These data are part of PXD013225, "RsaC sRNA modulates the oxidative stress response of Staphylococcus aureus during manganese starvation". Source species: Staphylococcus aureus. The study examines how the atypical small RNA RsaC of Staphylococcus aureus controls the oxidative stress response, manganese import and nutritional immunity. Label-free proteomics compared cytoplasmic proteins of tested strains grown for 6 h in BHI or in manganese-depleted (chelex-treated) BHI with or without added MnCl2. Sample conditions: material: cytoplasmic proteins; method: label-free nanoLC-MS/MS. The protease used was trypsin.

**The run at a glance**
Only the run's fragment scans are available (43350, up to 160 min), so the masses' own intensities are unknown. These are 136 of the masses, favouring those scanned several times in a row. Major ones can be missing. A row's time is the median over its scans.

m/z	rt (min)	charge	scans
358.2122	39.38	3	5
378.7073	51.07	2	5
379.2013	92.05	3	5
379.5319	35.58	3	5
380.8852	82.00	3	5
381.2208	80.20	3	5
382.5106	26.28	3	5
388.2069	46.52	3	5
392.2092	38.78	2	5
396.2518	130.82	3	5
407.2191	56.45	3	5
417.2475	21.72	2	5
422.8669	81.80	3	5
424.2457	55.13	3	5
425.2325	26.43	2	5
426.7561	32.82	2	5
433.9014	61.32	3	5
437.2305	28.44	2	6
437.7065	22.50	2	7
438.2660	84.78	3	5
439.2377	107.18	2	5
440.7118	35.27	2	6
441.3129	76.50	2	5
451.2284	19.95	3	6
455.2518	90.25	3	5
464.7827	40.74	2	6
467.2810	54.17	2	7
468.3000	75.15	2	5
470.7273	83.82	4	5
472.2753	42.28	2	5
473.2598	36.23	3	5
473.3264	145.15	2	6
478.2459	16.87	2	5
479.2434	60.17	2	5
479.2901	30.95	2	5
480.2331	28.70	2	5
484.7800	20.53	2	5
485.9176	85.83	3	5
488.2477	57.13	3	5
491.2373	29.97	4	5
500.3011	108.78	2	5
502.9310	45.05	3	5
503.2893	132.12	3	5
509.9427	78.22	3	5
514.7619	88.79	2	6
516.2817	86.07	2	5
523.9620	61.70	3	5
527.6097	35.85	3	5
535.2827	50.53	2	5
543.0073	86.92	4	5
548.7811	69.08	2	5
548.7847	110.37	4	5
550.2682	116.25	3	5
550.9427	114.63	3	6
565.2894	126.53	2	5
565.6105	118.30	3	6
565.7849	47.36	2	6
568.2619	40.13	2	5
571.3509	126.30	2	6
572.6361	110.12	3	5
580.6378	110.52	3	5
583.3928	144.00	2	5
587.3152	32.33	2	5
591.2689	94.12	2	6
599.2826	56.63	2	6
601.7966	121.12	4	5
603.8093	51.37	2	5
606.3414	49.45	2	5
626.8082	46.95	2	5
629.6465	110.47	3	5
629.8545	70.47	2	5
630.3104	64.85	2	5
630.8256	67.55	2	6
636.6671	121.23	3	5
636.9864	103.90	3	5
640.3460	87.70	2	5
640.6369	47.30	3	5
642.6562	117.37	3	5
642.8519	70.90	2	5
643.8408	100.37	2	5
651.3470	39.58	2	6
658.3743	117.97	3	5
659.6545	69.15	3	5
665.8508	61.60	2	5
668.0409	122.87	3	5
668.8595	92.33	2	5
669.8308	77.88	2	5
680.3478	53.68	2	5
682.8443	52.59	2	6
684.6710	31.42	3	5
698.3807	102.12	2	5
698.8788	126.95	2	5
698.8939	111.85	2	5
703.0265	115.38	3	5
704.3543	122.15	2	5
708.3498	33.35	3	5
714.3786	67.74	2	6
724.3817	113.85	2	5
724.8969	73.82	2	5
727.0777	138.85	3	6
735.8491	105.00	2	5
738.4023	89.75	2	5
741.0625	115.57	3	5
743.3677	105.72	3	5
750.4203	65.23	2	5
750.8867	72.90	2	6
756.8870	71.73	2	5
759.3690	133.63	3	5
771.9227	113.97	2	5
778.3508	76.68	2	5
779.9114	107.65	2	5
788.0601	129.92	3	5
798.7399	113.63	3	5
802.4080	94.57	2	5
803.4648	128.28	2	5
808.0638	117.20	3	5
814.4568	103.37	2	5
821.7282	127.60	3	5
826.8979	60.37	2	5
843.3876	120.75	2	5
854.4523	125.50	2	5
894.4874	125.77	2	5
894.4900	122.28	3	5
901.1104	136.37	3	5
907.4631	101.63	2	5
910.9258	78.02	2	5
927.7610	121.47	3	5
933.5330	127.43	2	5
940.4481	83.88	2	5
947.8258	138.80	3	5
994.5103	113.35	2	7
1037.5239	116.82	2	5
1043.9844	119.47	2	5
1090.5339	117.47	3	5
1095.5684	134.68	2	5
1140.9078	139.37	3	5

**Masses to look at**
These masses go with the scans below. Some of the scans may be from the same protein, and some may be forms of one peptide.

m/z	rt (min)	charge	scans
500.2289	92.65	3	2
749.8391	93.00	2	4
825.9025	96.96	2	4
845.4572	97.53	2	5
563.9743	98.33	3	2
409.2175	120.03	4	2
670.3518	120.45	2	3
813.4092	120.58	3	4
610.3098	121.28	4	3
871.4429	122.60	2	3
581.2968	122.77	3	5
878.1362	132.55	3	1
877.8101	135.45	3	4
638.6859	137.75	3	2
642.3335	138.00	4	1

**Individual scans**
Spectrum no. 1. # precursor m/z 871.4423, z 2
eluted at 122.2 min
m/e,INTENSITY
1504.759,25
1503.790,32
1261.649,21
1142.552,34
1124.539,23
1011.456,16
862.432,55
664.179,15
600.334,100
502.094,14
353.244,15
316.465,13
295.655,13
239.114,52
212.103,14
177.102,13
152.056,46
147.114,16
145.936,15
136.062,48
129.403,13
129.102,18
Top hit: HTLEGFDQTLPNLEK, fairly high
Protein: Phosphopentomutase (deoB, P63925)
Annotated peaks: 147.114 = y(1) | 600.334 = y(5) | 1261.649 = y(11) | 1503.790 = y(13) | 239.114 = b(2) | 1142.552 = b(10) | 129.102 = y(1)-H2O | 1011.456 = b(9)-H2O | 1124.539 = b(10)-H2O | 862.432 = prec-H2O^2+ | 212.103 = int PN

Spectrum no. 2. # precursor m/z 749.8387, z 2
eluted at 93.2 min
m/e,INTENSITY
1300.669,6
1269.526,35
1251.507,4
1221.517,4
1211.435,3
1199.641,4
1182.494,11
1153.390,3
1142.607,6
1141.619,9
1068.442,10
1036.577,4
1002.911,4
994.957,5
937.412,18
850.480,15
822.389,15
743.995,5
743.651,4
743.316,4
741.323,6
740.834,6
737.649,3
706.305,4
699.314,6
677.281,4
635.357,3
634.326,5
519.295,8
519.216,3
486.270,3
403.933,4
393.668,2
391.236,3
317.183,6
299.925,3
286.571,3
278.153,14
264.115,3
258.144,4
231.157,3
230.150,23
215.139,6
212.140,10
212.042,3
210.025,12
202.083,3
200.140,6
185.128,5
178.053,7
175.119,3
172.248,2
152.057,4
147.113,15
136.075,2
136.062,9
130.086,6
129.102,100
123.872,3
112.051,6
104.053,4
Top hit: TKSNMDGMDQLMK, high
Protein: Phosphopentomutase (deoB, P63925)
Annotated peaks: 147.113 = y(1) | 278.153 = y(2) | 391.236 = y(3) | 519.295 = y(4) | 634.326 = y(5) | 822.389 = y(7) | 937.412 = y(8) | 1068.442 = y(9) | 1182.494 = y(10) | 1269.526 = y(11) | 699.314 = y(12)^2+ | 230.150 = b(2) | 317.183 = b(3) | 677.281 = b(6) | 1221.517 = b(11) | 129.102 = y(1)-H2O | 130.086 = y(1)-NH3 | 1251.507 = y(11)-H2O | 212.140 = b(2)-H2O | 740.834 = prec-H2O^2+ | 741.323 = prec-NH3^2+ | 202.083 = int SN | 104.053 = imm. M

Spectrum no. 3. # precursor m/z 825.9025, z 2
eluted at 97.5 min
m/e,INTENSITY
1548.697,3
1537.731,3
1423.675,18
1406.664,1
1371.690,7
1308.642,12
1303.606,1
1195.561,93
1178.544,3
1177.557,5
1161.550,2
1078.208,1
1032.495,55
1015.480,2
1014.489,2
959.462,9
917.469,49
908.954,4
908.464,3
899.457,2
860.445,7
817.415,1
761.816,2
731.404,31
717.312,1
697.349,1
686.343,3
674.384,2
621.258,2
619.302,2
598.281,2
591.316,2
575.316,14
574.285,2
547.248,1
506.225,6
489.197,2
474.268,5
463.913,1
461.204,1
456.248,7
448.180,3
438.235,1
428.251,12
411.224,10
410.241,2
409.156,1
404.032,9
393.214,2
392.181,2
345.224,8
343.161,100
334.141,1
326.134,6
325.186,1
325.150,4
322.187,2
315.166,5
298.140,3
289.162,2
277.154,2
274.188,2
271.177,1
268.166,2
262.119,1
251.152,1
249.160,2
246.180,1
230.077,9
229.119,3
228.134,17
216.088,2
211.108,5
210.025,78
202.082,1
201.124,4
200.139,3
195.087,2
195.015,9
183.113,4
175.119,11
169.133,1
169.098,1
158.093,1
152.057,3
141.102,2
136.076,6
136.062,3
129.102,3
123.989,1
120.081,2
Top hit: INDIYDGEGVTEAVR, high
Protein: Phosphopentomutase (deoB, P63925)
Annotated peaks: 175.119 = y(1) | 274.188 = y(2) | 345.224 = y(3) | 474.268 = y(4) | 575.316 = y(5) | 674.384 = y(6) | 731.404 = y(7) | 860.445 = y(8) | 917.469 = y(9) | 1032.495 = y(10) | 1195.561 = y(11) | 598.281 = y(11)^2+ | 1308.642 = y(12) | 1423.675 = y(13) | 228.134 = b(2) | 343.161 = b(3) | 456.248 = b(4) | 619.302 = b(5) | 158.093 = y(1)-NH3 | 899.457 = y(9)-H2O | 1014.489 = y(10)-H2O | 1015.480 = y(10)-NH3 | 1178.544 = y(11)-NH3 | 211.108 = b(2)-NH3 | 325.150 = b(3)-H2O | 326.134 = b(3)-NH3 | 438.235 = b(4)-H2O | 717.312 = b(6)-NH3 | 200.139 = a(2) | 315.166 = a(3) | 428.251 = a(4) | 591.316 = a(5) | 183.113 = int VT-H2O | 201.124 = int VT | 202.082 = int ND-CO | 229.119 = int DI | 230.077 = int ND | 249.160 = int IY-CO | 277.154 = int IY | 392.181 = int DIY | 506.225 = int NDIY | 136.076 = imm. Y

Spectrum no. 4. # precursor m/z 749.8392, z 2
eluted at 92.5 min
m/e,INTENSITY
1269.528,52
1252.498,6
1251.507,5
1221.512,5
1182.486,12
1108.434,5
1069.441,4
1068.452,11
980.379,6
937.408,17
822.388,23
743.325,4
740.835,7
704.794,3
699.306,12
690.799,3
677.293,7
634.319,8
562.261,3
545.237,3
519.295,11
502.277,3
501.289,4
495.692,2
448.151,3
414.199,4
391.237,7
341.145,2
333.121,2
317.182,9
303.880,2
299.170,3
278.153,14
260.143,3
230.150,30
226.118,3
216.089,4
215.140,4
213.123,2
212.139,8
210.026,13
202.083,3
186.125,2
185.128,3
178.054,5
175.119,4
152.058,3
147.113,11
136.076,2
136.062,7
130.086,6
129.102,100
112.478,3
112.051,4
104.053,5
The same precursor as scan 2. The peaks in common include scan 2's y(4), y(5), y(7), y(8), y(9), y(10), y(11) and y(12)^2+.
Top hit: TKSNMDGMDQLMK, high
Protein: Phosphopentomutase (deoB, P63925)
Annotated peaks: 147.113 = y(1) | 278.153 = y(2) | 391.237 = y(3) | 519.295 = y(4) | 634.319 = y(5) | 822.388 = y(7) | 937.408 = y(8) | 1068.452 = y(9) | 1182.486 = y(10) | 1269.528 = y(11) | 699.306 = y(12)^2+ | 230.150 = b(2) | 317.182 = b(3) | 562.261 = b(5) | 677.293 = b(6) | 980.379 = b(9) | 1108.434 = b(10) | 1221.512 = b(11) | 129.102 = y(1)-H2O | 130.086 = y(1)-NH3 | 260.143 = y(2)-H2O | 502.277 = y(4)-NH3 | 1251.507 = y(11)-H2O | 1252.498 = y(11)-NH3 | 690.799 = y(12)-NH3^2+ | 212.139 = b(2)-H2O | 213.123 = b(2)-NH3 | 299.170 = b(3)-H2O | 414.199 = b(4)-NH3 | 545.237 = b(5)-NH3 | 740.835 = prec-H2O^2+ | 202.083 = int SN | 333.121 = int SNM | 448.151 = int SNMD | 104.053 = imm. M

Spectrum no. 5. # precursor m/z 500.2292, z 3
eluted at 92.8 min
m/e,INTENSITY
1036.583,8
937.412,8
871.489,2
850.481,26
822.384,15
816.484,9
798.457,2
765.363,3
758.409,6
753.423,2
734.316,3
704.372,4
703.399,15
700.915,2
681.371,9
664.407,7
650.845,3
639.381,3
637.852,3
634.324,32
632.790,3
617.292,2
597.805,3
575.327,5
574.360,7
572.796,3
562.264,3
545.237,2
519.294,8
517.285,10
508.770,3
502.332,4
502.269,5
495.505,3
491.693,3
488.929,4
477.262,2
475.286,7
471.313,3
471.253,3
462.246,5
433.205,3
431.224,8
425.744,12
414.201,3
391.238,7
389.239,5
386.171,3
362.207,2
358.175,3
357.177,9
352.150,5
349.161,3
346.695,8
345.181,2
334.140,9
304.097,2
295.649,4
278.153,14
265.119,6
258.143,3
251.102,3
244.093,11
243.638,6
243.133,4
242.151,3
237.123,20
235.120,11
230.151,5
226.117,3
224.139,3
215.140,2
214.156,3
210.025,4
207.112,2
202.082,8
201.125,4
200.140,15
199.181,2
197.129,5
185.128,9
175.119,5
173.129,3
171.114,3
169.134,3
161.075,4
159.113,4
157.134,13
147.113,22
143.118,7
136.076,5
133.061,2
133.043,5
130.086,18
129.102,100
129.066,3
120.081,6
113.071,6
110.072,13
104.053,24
Same neutral mass as scan 4, in a different charge state and at about the same time. Shared peaks include that scan's b(5), y(1), y(2), y(3), y(4), y(5), y(7) and y(8).
Top hit: TKSNMDGMDQLMK, high
Protein: Phosphopentomutase (deoB, P63925)
Annotated peaks: 147.113 = y(1) | 278.153 = y(2) | 391.238 = y(3) | 519.294 = y(4) | 634.324 = y(5) | 765.363 = y(6) | 822.384 = y(7) | 937.412 = y(8) | 230.151 = b(2) | 431.224 = b(4) | 562.264 = b(5) | 734.316 = b(7) | 129.102 = y(1)-H2O | 130.086 = y(1)-NH3 | 502.269 = y(4)-NH3 | 617.292 = y(5)-NH3 | 414.201 = b(4)-NH3 | 207.112 = b(4)-H2O^2+ | 545.237 = b(5)-NH3 | 304.097 = int MDG | 357.177 = int DQL | 104.053 = imm. M
Further peaks fit a co-eluting peptide: AKTYSVPNHIIEK/3 at m/z 500.61, with 200.140 = b(2) | 389.239 = y(3) | 639.381 = y(5) | 753.423 = y(6) | 850.481 = y(7) | 1036.583 = y(9)

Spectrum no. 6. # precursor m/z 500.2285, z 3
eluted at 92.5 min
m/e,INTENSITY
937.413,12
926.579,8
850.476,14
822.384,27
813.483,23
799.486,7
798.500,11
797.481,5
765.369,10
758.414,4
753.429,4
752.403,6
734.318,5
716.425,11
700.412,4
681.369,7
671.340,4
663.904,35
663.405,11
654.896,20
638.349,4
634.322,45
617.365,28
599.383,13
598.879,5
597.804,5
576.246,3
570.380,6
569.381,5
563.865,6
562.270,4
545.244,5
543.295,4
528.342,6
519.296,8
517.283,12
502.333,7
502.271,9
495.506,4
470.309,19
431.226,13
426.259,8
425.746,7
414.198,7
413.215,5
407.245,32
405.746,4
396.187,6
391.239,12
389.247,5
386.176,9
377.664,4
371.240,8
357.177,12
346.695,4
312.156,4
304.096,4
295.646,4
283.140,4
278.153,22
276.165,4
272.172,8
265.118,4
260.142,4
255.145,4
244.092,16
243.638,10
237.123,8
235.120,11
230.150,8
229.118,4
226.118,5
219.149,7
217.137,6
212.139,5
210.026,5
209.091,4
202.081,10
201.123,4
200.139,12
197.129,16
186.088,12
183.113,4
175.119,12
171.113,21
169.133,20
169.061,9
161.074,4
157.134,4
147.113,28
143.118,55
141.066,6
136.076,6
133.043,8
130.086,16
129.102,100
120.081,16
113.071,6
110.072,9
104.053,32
Same neutral mass as scan 4, in a different charge state and at about the same time. Recurring here: that scan's b(5), y(1), y(2), y(3), y(4), y(5), y(7) and y(8).
Top hit: TKSNMDGMDQLMK, high
Protein: Phosphopentomutase (deoB, P63925)
Annotated peaks: 147.113 = y(1) | 278.153 = y(2) | 391.239 = y(3) | 519.296 = y(4) | 634.322 = y(5) | 765.369 = y(6) | 822.384 = y(7) | 937.413 = y(8) | 230.150 = b(2) | 431.226 = b(4) | 562.270 = b(5) | 734.318 = b(7) | 129.102 = y(1)-H2O | 130.086 = y(1)-NH3 | 260.142 = y(2)-H2O | 502.271 = y(4)-NH3 | 212.139 = b(2)-H2O | 413.215 = b(4)-H2O | 414.198 = b(4)-NH3 | 545.244 = b(5)-NH3 | 304.096 = int MDG | 357.177 = int DQL | 104.053 = imm. M

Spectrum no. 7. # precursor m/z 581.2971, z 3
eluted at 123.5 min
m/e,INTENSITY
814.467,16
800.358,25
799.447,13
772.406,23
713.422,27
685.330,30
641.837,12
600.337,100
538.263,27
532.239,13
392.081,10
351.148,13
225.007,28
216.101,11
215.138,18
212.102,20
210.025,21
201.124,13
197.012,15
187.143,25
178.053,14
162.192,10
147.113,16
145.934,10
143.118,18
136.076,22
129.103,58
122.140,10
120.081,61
Top hit: HTLEGFDQTLPNLEK, high
Protein: Phosphopentomutase (deoB, P63925)
Annotated peaks: 147.113 = y(1) | 600.337 = y(5) | 713.422 = y(6) | 814.467 = y(7) | 538.263 = b(5) | 685.330 = b(6) | 800.358 = b(7) | 129.103 = y(1)-H2O | 187.143 = int TL-CO | 212.102 = int PN | 215.138 = int TL | 120.081 = imm. F

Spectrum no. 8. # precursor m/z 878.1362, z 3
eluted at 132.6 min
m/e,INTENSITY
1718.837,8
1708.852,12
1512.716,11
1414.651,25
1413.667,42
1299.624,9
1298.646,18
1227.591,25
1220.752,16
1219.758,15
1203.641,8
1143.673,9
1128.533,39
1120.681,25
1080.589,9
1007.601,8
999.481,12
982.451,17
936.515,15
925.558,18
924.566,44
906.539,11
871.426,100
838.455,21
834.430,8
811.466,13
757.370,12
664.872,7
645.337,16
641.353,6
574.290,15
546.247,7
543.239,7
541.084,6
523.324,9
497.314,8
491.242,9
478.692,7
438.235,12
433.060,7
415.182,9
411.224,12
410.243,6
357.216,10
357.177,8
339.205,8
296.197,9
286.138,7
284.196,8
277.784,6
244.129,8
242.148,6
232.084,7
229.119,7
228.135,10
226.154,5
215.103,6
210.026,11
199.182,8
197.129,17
Top hit: LGLGNIDKLPVVN[+0.9840]AVEQPEAYYTK, fairly high
Protein: Phosphopentomutase (deoB, P63925)
Annotated peaks: 411.224 = y(3) | 574.290 = y(4) | 645.337 = y(5) | 871.426 = y(7) | 999.481 = y(8) | 1128.533 = y(9) | 1227.591 = y(10) | 1298.646 = y(11) | 1413.667 = y(12) | 1512.716 = y(13) | 1708.852 = y(15) | 284.196 = b(3) | 811.466 = b(8) | 924.566 = b(9) | 1120.681 = b(11) | 1219.758 = b(12) | 982.451 = y(8)-NH3 | 491.242 = y(8)-H2O^2+ | 1080.589 = y(19)-H2O^2+ | 438.235 = b(5)-NH3 | 906.539 = b(9)-H2O | 197.129 = int PV | 215.103 = int VN[+0.9840] | 228.135 = int NI | 229.119 = int ID | 244.129 = int DK | 296.197 = int PVV | 357.177 = int VEQ | 357.216 = int IDK | 415.182 = int N[+0.9840]AVE | 1220.752 = b(12) M+1

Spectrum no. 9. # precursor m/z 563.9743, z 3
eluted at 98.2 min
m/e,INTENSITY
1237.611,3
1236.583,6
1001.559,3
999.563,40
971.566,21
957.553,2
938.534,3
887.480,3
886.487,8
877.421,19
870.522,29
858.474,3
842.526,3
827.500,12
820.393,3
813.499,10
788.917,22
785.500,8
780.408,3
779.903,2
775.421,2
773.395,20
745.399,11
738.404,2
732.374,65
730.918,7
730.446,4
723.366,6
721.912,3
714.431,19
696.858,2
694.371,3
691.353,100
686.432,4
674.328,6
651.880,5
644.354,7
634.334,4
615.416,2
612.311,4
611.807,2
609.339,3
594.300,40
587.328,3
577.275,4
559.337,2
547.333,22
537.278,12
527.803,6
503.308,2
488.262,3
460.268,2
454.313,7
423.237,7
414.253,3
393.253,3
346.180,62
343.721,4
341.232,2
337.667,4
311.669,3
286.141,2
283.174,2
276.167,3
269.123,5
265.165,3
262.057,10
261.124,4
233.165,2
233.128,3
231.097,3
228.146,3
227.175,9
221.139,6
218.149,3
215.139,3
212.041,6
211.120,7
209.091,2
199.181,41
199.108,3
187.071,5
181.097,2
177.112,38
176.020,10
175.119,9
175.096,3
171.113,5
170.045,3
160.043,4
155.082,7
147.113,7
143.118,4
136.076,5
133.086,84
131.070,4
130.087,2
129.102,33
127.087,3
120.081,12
Top hit: IIARPYVGEPGNFTR, high
Protein: Phosphopentomutase (deoB, P63925)
Annotated peaks: 175.119 = y(1) | 276.167 = y(2) | 423.237 = y(3) | 537.278 = y(4) | 594.300 = y(5) | 691.353 = y(6) | 346.180 = y(6)^2+ | 820.393 = y(7) | 877.421 = y(8) | 696.858 = y(12)^2+ | 732.374 = y(13)^2+ | 788.917 = y(14)^2+ | 227.175 = b(2) | 454.313 = b(4) | 714.431 = b(6) | 813.499 = b(7) | 870.522 = b(8) | 999.563 = b(9) | 577.275 = y(5)-NH3 | 674.328 = y(6)-NH3 | 337.667 = y(6)-NH3^2+ | 723.366 = y(13)-H2O^2+ | 780.408 = y(14)-NH3^2+ | 199.181 = a(2) | 686.432 = a(6) | 785.500 = a(7) | 842.526 = a(8) | 971.566 = a(9) | 127.087 = int PG-CO | 155.082 = int PG | 187.071 = int GE | 228.146 = int AR | 233.128 = int PY-CO | 261.124 = int PY | 269.123 = int PGN | 286.141 = int VGE | 341.232 = int IAR | 488.262 = int ARPY | 120.081 = imm. F | 136.076 = imm. Y

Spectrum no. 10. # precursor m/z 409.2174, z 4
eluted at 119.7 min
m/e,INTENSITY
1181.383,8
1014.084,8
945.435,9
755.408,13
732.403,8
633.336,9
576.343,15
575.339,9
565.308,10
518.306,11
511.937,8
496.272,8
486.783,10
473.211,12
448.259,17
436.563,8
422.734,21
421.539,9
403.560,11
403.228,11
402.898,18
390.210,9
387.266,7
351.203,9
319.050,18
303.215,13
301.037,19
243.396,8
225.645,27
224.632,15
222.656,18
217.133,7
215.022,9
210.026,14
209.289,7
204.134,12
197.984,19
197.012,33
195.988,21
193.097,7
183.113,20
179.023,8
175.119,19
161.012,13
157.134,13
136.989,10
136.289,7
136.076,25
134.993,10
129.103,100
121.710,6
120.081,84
Top hit: TSNRHDYALKPFGK, fairly high
Protein: Phosphopentomutase (deoB, P63925)
Annotated peaks: 204.134 = y(2) | 351.203 = y(3) | 448.259 = y(4) | 224.632 = y(4)^2+ | 576.343 = y(5) | 945.435 = b(8) | 473.211 = b(8)^2+ | 129.103 = y(1)-H2O | 120.081 = imm. F | 136.076 = imm. Y

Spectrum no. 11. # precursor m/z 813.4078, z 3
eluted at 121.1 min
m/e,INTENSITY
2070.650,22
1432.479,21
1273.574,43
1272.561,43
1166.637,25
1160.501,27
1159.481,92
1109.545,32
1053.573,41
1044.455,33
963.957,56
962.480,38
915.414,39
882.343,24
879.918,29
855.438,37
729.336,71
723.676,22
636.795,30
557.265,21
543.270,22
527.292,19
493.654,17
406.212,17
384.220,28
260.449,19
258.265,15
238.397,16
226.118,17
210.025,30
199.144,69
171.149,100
Top hit: VVANKPASGTQIIDEWGEHQMK, high
Protein: Phosphopentomutase (deoB, P63925)
Annotated peaks: 406.212 = y(3) | 543.270 = y(4) | 729.336 = y(6) | 915.414 = y(7) | 1044.455 = y(8) | 1159.481 = y(9) | 1272.561 = y(10) | 636.795 = y(10)^2+ | 879.918 = y(15)^2+ | 963.957 = y(17)^2+ | 199.144 = b(2) | 384.220 = b(4) | 1053.573 = b(11) | 527.292 = b(11)^2+ | 1166.637 = b(12) | 855.438 = b(16)^2+ | 171.149 = a(2) | 1273.574 = y(10) M+1

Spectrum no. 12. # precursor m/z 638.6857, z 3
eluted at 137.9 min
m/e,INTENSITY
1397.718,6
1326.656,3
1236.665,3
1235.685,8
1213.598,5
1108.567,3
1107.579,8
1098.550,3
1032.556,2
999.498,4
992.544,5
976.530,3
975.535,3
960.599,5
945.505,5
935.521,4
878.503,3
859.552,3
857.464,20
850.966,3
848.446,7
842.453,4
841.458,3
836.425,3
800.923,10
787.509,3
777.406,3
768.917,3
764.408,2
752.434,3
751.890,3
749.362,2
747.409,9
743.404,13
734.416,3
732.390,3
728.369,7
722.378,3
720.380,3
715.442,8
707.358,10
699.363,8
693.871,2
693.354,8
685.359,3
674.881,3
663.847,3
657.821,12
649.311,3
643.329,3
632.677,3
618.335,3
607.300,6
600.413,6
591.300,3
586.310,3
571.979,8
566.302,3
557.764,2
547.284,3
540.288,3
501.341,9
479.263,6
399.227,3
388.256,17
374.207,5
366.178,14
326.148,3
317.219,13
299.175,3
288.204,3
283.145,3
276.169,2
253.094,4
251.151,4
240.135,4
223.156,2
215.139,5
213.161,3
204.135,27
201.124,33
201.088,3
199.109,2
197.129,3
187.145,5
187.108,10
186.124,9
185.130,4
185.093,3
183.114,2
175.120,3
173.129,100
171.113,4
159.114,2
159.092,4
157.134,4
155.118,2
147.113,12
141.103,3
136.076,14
Top hit: TVLDHLKDGGYDVIAIGK, high
Protein: Phosphopentomutase (deoB, P63925)
Annotated peaks: 147.113 = y(1) | 204.135 = y(2) | 317.219 = y(3) | 159.114 = y(3)^2+ | 388.256 = y(4) | 501.341 = y(5) | 600.413 = y(6) | 715.442 = y(7) | 878.503 = y(8) | 935.521 = y(9) | 992.544 = y(10) | 1107.579 = y(11) | 618.335 = y(12)^2+ | 674.881 = y(13)^2+ | 743.404 = y(14)^2+ | 800.923 = y(15)^2+ | 857.464 = y(16)^2+ | 571.979 = y(16)^3+ | 201.124 = b(2) | 566.302 = b(5) | 657.821 = b(12)^2+ | 707.358 = b(13)^2+ | 186.124 = y(2)-H2O | 187.108 = y(2)-NH3 | 183.114 = b(2)-H2O | 591.300 = b(11)-H2O^2+ | 649.311 = b(12)-NH3^2+ | 173.129 = a(2) | 632.677 = prec-H2O^3+ | 157.134 = int IA-CO | 171.113 = int IG | 185.130 = int IA | 213.161 = int VL | 223.156 = int HL-CO | 251.151 = int HL | 253.094 = int DH | 366.178 = int LDH | 399.227 = int DVIA | 479.263 = int LDHL | 136.076 = imm. Y

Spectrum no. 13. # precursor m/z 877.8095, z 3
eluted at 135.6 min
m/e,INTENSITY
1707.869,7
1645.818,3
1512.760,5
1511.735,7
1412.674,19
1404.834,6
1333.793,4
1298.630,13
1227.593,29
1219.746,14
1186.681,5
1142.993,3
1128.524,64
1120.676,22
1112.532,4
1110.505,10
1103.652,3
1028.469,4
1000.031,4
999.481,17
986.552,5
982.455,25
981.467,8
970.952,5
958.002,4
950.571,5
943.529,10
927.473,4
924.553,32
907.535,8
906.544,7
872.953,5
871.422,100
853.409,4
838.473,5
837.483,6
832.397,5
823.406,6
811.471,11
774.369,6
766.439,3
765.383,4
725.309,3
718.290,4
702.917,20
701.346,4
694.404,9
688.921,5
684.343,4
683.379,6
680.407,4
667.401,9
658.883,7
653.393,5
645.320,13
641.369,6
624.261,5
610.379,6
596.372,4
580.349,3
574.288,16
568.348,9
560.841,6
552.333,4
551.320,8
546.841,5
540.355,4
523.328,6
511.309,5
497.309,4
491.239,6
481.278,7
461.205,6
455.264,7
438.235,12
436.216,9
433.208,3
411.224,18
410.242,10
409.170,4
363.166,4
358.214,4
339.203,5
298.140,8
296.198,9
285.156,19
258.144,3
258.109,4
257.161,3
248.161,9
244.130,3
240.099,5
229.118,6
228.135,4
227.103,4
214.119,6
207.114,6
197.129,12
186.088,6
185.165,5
Against scan 8, this peptide measures about 0.98 Da lighter. The peaks in common include that scan's b(12), y(3), y(4), y(7), y(8), y(9), y(10) and y(11). Moved by the same mass: scan 8's y(12) to 1412.674, y(13) to 1511.735, y(15) to 1707.869.
Top hit: LGLGNIDKLPVVNAVEQPEAYYTK, high
Protein: Phosphopentomutase (deoB, P63925)
Annotated peaks: 248.161 = y(2) | 411.224 = y(3) | 574.288 = y(4) | 645.320 = y(5) | 774.369 = y(6) | 871.422 = y(7) | 436.216 = y(7)^2+ | 999.481 = y(8) | 1128.524 = y(9) | 1227.593 = y(10) | 1298.630 = y(11) | 1412.674 = y(12) | 1511.735 = y(13) | 1707.869 = y(15) | 455.264 = b(5) | 568.348 = b(6) | 683.379 = b(7) | 811.471 = b(8) | 924.553 = b(9) | 511.309 = b(10)^2+ | 1120.676 = b(11) | 560.841 = b(11)^2+ | 1219.746 = b(12) | 610.379 = b(12)^2+ | 1333.793 = b(13) | 667.401 = b(13)^2+ | 1404.834 = b(14) | 702.917 = b(14)^2+ | 853.409 = y(7)-H2O | 981.467 = y(8)-H2O | 982.455 = y(8)-NH3 | 491.239 = y(8)-H2O^2+ | 1110.505 = y(9)-H2O | 438.235 = b(5)-NH3 | 551.320 = b(6)-NH3 | 906.544 = b(9)-H2O | 907.535 = b(9)-NH3 | 1103.652 = b(11)-NH3 | 552.333 = b(11)-NH3^2+ | 658.883 = b(13)-NH3^2+ | 694.404 = b(14)-NH3^2+ | 540.355 = a(6) | 186.088 = int NA | 197.129 = int PV | 214.119 = int VN | 227.103 = int PE | 228.135 = int NI | 229.118 = int ID | 240.099 = int EQ-H2O | 244.130 = int DK | 258.109 = int EQ | 285.156 = int LGN | 296.198 = int PVV | 298.140 = int PEA | 410.242 = int PVVN | 461.205 = int PEAY | 481.278 = int PVVNA | 580.349 = int PVVNAV

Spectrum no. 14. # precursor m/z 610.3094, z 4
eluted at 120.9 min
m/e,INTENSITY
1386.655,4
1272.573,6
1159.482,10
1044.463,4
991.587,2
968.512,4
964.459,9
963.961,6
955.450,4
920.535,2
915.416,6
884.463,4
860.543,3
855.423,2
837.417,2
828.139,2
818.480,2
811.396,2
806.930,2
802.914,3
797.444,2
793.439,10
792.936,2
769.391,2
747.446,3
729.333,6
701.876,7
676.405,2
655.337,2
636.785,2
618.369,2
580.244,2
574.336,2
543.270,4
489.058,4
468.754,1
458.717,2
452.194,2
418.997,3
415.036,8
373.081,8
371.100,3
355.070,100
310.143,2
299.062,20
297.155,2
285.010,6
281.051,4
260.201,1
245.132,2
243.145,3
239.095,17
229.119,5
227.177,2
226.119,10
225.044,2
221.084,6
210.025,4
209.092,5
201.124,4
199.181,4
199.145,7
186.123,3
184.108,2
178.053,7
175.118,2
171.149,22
Same neutral mass as scan 11, at another charge and at about the same time. Shared peaks include scan 11's y(4), y(6), y(7), y(8), y(9), y(10), y(10)^2+ and y(17)^2+.
Top hit: VVANKPASGTQIIDEWGEHQMK, fairly high
Protein: Phosphopentomutase (deoB, P63925)
Annotated peaks: 543.270 = y(4) | 729.333 = y(6) | 915.416 = y(7) | 1044.463 = y(8) | 1159.482 = y(9) | 580.244 = y(9)^2+ | 1272.573 = y(10) | 636.785 = y(10)^2+ | 963.961 = y(17)^2+ | 199.145 = b(2) | 955.450 = y(17)-NH3^2+ | 171.149 = a(2) | 964.459 = y(17)^2+ M+1

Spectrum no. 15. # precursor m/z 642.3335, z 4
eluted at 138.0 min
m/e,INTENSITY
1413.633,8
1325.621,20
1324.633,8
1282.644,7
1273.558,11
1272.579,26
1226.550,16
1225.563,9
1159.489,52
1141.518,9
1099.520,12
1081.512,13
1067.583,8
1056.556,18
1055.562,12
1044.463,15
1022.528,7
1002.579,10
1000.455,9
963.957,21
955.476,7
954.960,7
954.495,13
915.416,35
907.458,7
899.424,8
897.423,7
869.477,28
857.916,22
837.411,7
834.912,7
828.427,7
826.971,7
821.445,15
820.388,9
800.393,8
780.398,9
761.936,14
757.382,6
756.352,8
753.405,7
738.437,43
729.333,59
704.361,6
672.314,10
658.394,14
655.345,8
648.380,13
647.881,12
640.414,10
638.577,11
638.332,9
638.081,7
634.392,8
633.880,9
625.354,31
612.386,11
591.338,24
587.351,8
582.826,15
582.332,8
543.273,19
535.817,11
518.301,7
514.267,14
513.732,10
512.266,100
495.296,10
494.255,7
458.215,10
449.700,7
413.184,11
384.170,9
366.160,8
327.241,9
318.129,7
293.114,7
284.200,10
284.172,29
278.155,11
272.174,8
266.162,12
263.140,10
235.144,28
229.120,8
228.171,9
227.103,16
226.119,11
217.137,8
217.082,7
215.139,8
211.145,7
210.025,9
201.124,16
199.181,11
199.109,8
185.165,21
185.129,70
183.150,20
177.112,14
Compared with scan 14, this peptide measures about 128.10 Da heavier. The peaks in common include that scan's y(4), y(6), y(7), y(8), y(9), y(10) and y(17)^2+. Shifted by that mass: scan 14's b(2) to 327.241 (b(3) here).
Top hit: KVVANKPASGTQIIDEWGEHQMK, high
Protein: Phosphopentomutase (deoB, P63925)
Annotated peaks: 278.155 = y(2) | 543.273 = y(4) | 672.314 = y(5) | 729.333 = y(6) | 915.416 = y(7) | 458.215 = y(7)^2+ | 1044.463 = y(8) | 1159.489 = y(9) | 1272.579 = y(10) | 963.957 = y(17)^2+ | 780.398 = y(21)^3+ | 228.171 = b(2) | 327.241 = b(3) | 640.414 = b(6) | 591.338 = b(12)^2+ | 647.881 = b(13)^2+ | 761.936 = b(15)^2+ | 449.700 = y(7)-NH3^2+ | 513.732 = y(8)-H2O^2+ | 954.960 = y(17)-H2O^2+ | 211.145 = b(2)-NH3 | 495.296 = b(5)-NH3 | 518.301 = b(11)-H2O^2+ | 582.332 = b(12)-H2O^2+ | 582.826 = b(12)-NH3^2+ | 638.081 = prec-NH3^4+ | 638.332 = prec-NH3^4+ M+1 | 638.577 = prec-NH3^4+ M+2 | 648.380 = b(13)^2+ M+1
Further peaks fit a co-eluting peptide: AIVYENGPHVTTPEWMLLPMHK/4 at m/z 641.58, with 185.129 = b(2) | 284.172 = y(2) | 284.200 = b(3) | 512.266 = y(4) | 625.354 = y(5) | 738.437 = y(6) | 869.477 = y(7) | 1055.562 = y(8) | 1282.644 = b(12)

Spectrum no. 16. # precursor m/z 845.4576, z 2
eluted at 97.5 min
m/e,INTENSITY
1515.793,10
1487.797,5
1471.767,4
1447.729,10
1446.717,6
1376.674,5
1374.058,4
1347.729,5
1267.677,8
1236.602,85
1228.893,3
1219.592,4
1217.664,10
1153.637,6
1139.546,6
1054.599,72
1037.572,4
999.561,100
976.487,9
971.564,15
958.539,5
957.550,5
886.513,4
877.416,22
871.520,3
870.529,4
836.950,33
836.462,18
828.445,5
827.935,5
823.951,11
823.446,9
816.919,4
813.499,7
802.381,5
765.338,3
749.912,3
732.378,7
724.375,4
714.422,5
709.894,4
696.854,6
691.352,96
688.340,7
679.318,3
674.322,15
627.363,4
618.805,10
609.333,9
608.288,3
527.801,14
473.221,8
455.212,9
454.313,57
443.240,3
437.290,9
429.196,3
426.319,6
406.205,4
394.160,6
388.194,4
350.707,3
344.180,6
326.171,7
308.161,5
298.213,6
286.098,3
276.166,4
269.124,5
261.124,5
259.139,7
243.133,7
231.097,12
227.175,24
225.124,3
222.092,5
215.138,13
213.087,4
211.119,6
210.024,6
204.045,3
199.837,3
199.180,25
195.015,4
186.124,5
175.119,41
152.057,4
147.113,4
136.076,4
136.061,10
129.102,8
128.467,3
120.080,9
Same neutral mass as scan 9, at another charge. Shared peaks include that scan's b(7), b(9), y(1), y(2), y(6), y(8), y(12)^2+ and y(13)^2+.
Top hit: IIARPYVGEPGNFTR, high
Protein: Phosphopentomutase (deoB, P63925)
Annotated peaks: 175.119 = y(1) | 276.166 = y(2) | 691.352 = y(6) | 877.416 = y(8) | 976.487 = y(9) | 1139.546 = y(10) | 1236.602 = y(11) | 618.805 = y(11)^2+ | 696.854 = y(12)^2+ | 732.378 = y(13)^2+ | 227.175 = b(2) | 298.213 = b(3) | 454.313 = b(4) | 813.499 = b(7) | 999.561 = b(9) | 1153.637 = b(11) | 1267.677 = b(12) | 1515.793 = b(14) | 259.139 = y(2)-NH3 | 406.205 = y(3)-NH3 | 674.322 = y(6)-NH3 | 802.381 = y(7)-H2O | 688.340 = y(12)-NH3^2+ | 1446.717 = y(13)-NH3 | 437.290 = b(4)-NH3 | 199.180 = a(2) | 426.319 = a(4) | 971.564 = a(9) | 1487.797 = a(14) | 836.950 = prec-NH3^2+ | 261.124 = int PY | 269.124 = int PGN | 120.080 = imm. F | 136.076 = imm. Y | 1447.729 = y(13)-NH3 M+1

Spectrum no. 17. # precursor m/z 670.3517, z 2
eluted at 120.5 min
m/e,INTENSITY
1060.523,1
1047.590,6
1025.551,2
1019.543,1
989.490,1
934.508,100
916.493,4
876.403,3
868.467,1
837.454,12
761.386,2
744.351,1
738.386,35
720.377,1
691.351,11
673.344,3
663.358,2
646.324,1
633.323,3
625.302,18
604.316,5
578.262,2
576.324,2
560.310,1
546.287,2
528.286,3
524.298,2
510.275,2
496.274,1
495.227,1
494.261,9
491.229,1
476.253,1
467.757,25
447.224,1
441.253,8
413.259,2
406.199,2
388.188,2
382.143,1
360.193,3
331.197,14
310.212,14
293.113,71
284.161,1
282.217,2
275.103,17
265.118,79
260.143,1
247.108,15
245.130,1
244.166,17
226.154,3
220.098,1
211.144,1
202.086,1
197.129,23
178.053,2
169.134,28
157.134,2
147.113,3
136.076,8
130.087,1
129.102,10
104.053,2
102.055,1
Top hit: EYIPVIMYSPK, high
Protein: Phosphopentomutase (deoB, P63925)
Annotated peaks: 147.113 = y(1) | 244.166 = y(2) | 331.197 = y(3) | 494.261 = y(4) | 625.302 = y(5) | 738.386 = y(6) | 837.454 = y(7) | 934.508 = y(8) | 467.757 = y(8)^2+ | 1047.590 = y(9) | 524.298 = y(9)^2+ | 293.113 = b(2) | 406.199 = b(3) | 129.102 = y(1)-H2O | 130.087 = y(1)-NH3 | 226.154 = y(2)-H2O | 476.253 = y(4)-H2O | 720.377 = y(6)-H2O | 916.493 = y(8)-H2O | 275.103 = b(2)-H2O | 388.188 = b(3)-H2O | 102.055 = a(1) | 265.118 = a(2) | 169.134 = int PV-CO | 197.129 = int PV | 211.144 = int IP | 245.130 = int IM | 310.212 = int IPV | 382.143 = int MYS | 441.253 = int PVIM | 495.227 = int IMYS | 604.316 = int PVIMY | 691.351 = int PVIMYS | 104.053 = imm. M | 136.076 = imm. Y

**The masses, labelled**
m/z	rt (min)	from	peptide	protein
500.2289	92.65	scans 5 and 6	TKSNMDGMDQLMK	deoB
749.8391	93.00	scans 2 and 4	TKSNMDGMDQLMK	deoB
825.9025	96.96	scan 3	INDIYDGEGVTEAVR	deoB
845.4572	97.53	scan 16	IIARPYVGEPGNFTR	deoB
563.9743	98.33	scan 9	IIARPYVGEPGNFTR	deoB
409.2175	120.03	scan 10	TSNRHDYALKPFGK	deoB
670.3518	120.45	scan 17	EYIPVIMYSPK	deoB
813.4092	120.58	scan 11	VVANKPASGTQIIDEWGEHQMK	deoB
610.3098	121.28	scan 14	VVANKPASGTQIIDEWGEHQMK	deoB
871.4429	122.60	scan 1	HTLEGFDQTLPNLEK	deoB
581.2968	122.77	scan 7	HTLEGFDQTLPNLEK	deoB
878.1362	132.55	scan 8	LGLGNIDKLPVVN[+0.9840]AVEQPEAYYTK	deoB
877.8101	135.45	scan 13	LGLGNIDKLPVVNAVEQPEAYYTK	deoB
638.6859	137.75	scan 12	TVLDHLKDGGYDVIAIGK	deoB
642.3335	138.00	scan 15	KVVANKPASGTQIIDEWGEHQMK	deoB

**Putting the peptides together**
- Scans 1, 2, 3, 4, 5, 6, 7, 8, 9, 10, 11, 12, 13, 14, 15, 16 and 17: 10 peptides of Phosphopentomutase (deoB, P63925). These scans cover residues 37-75, 123-145, 194-268 and 342-352 of its 392 residues.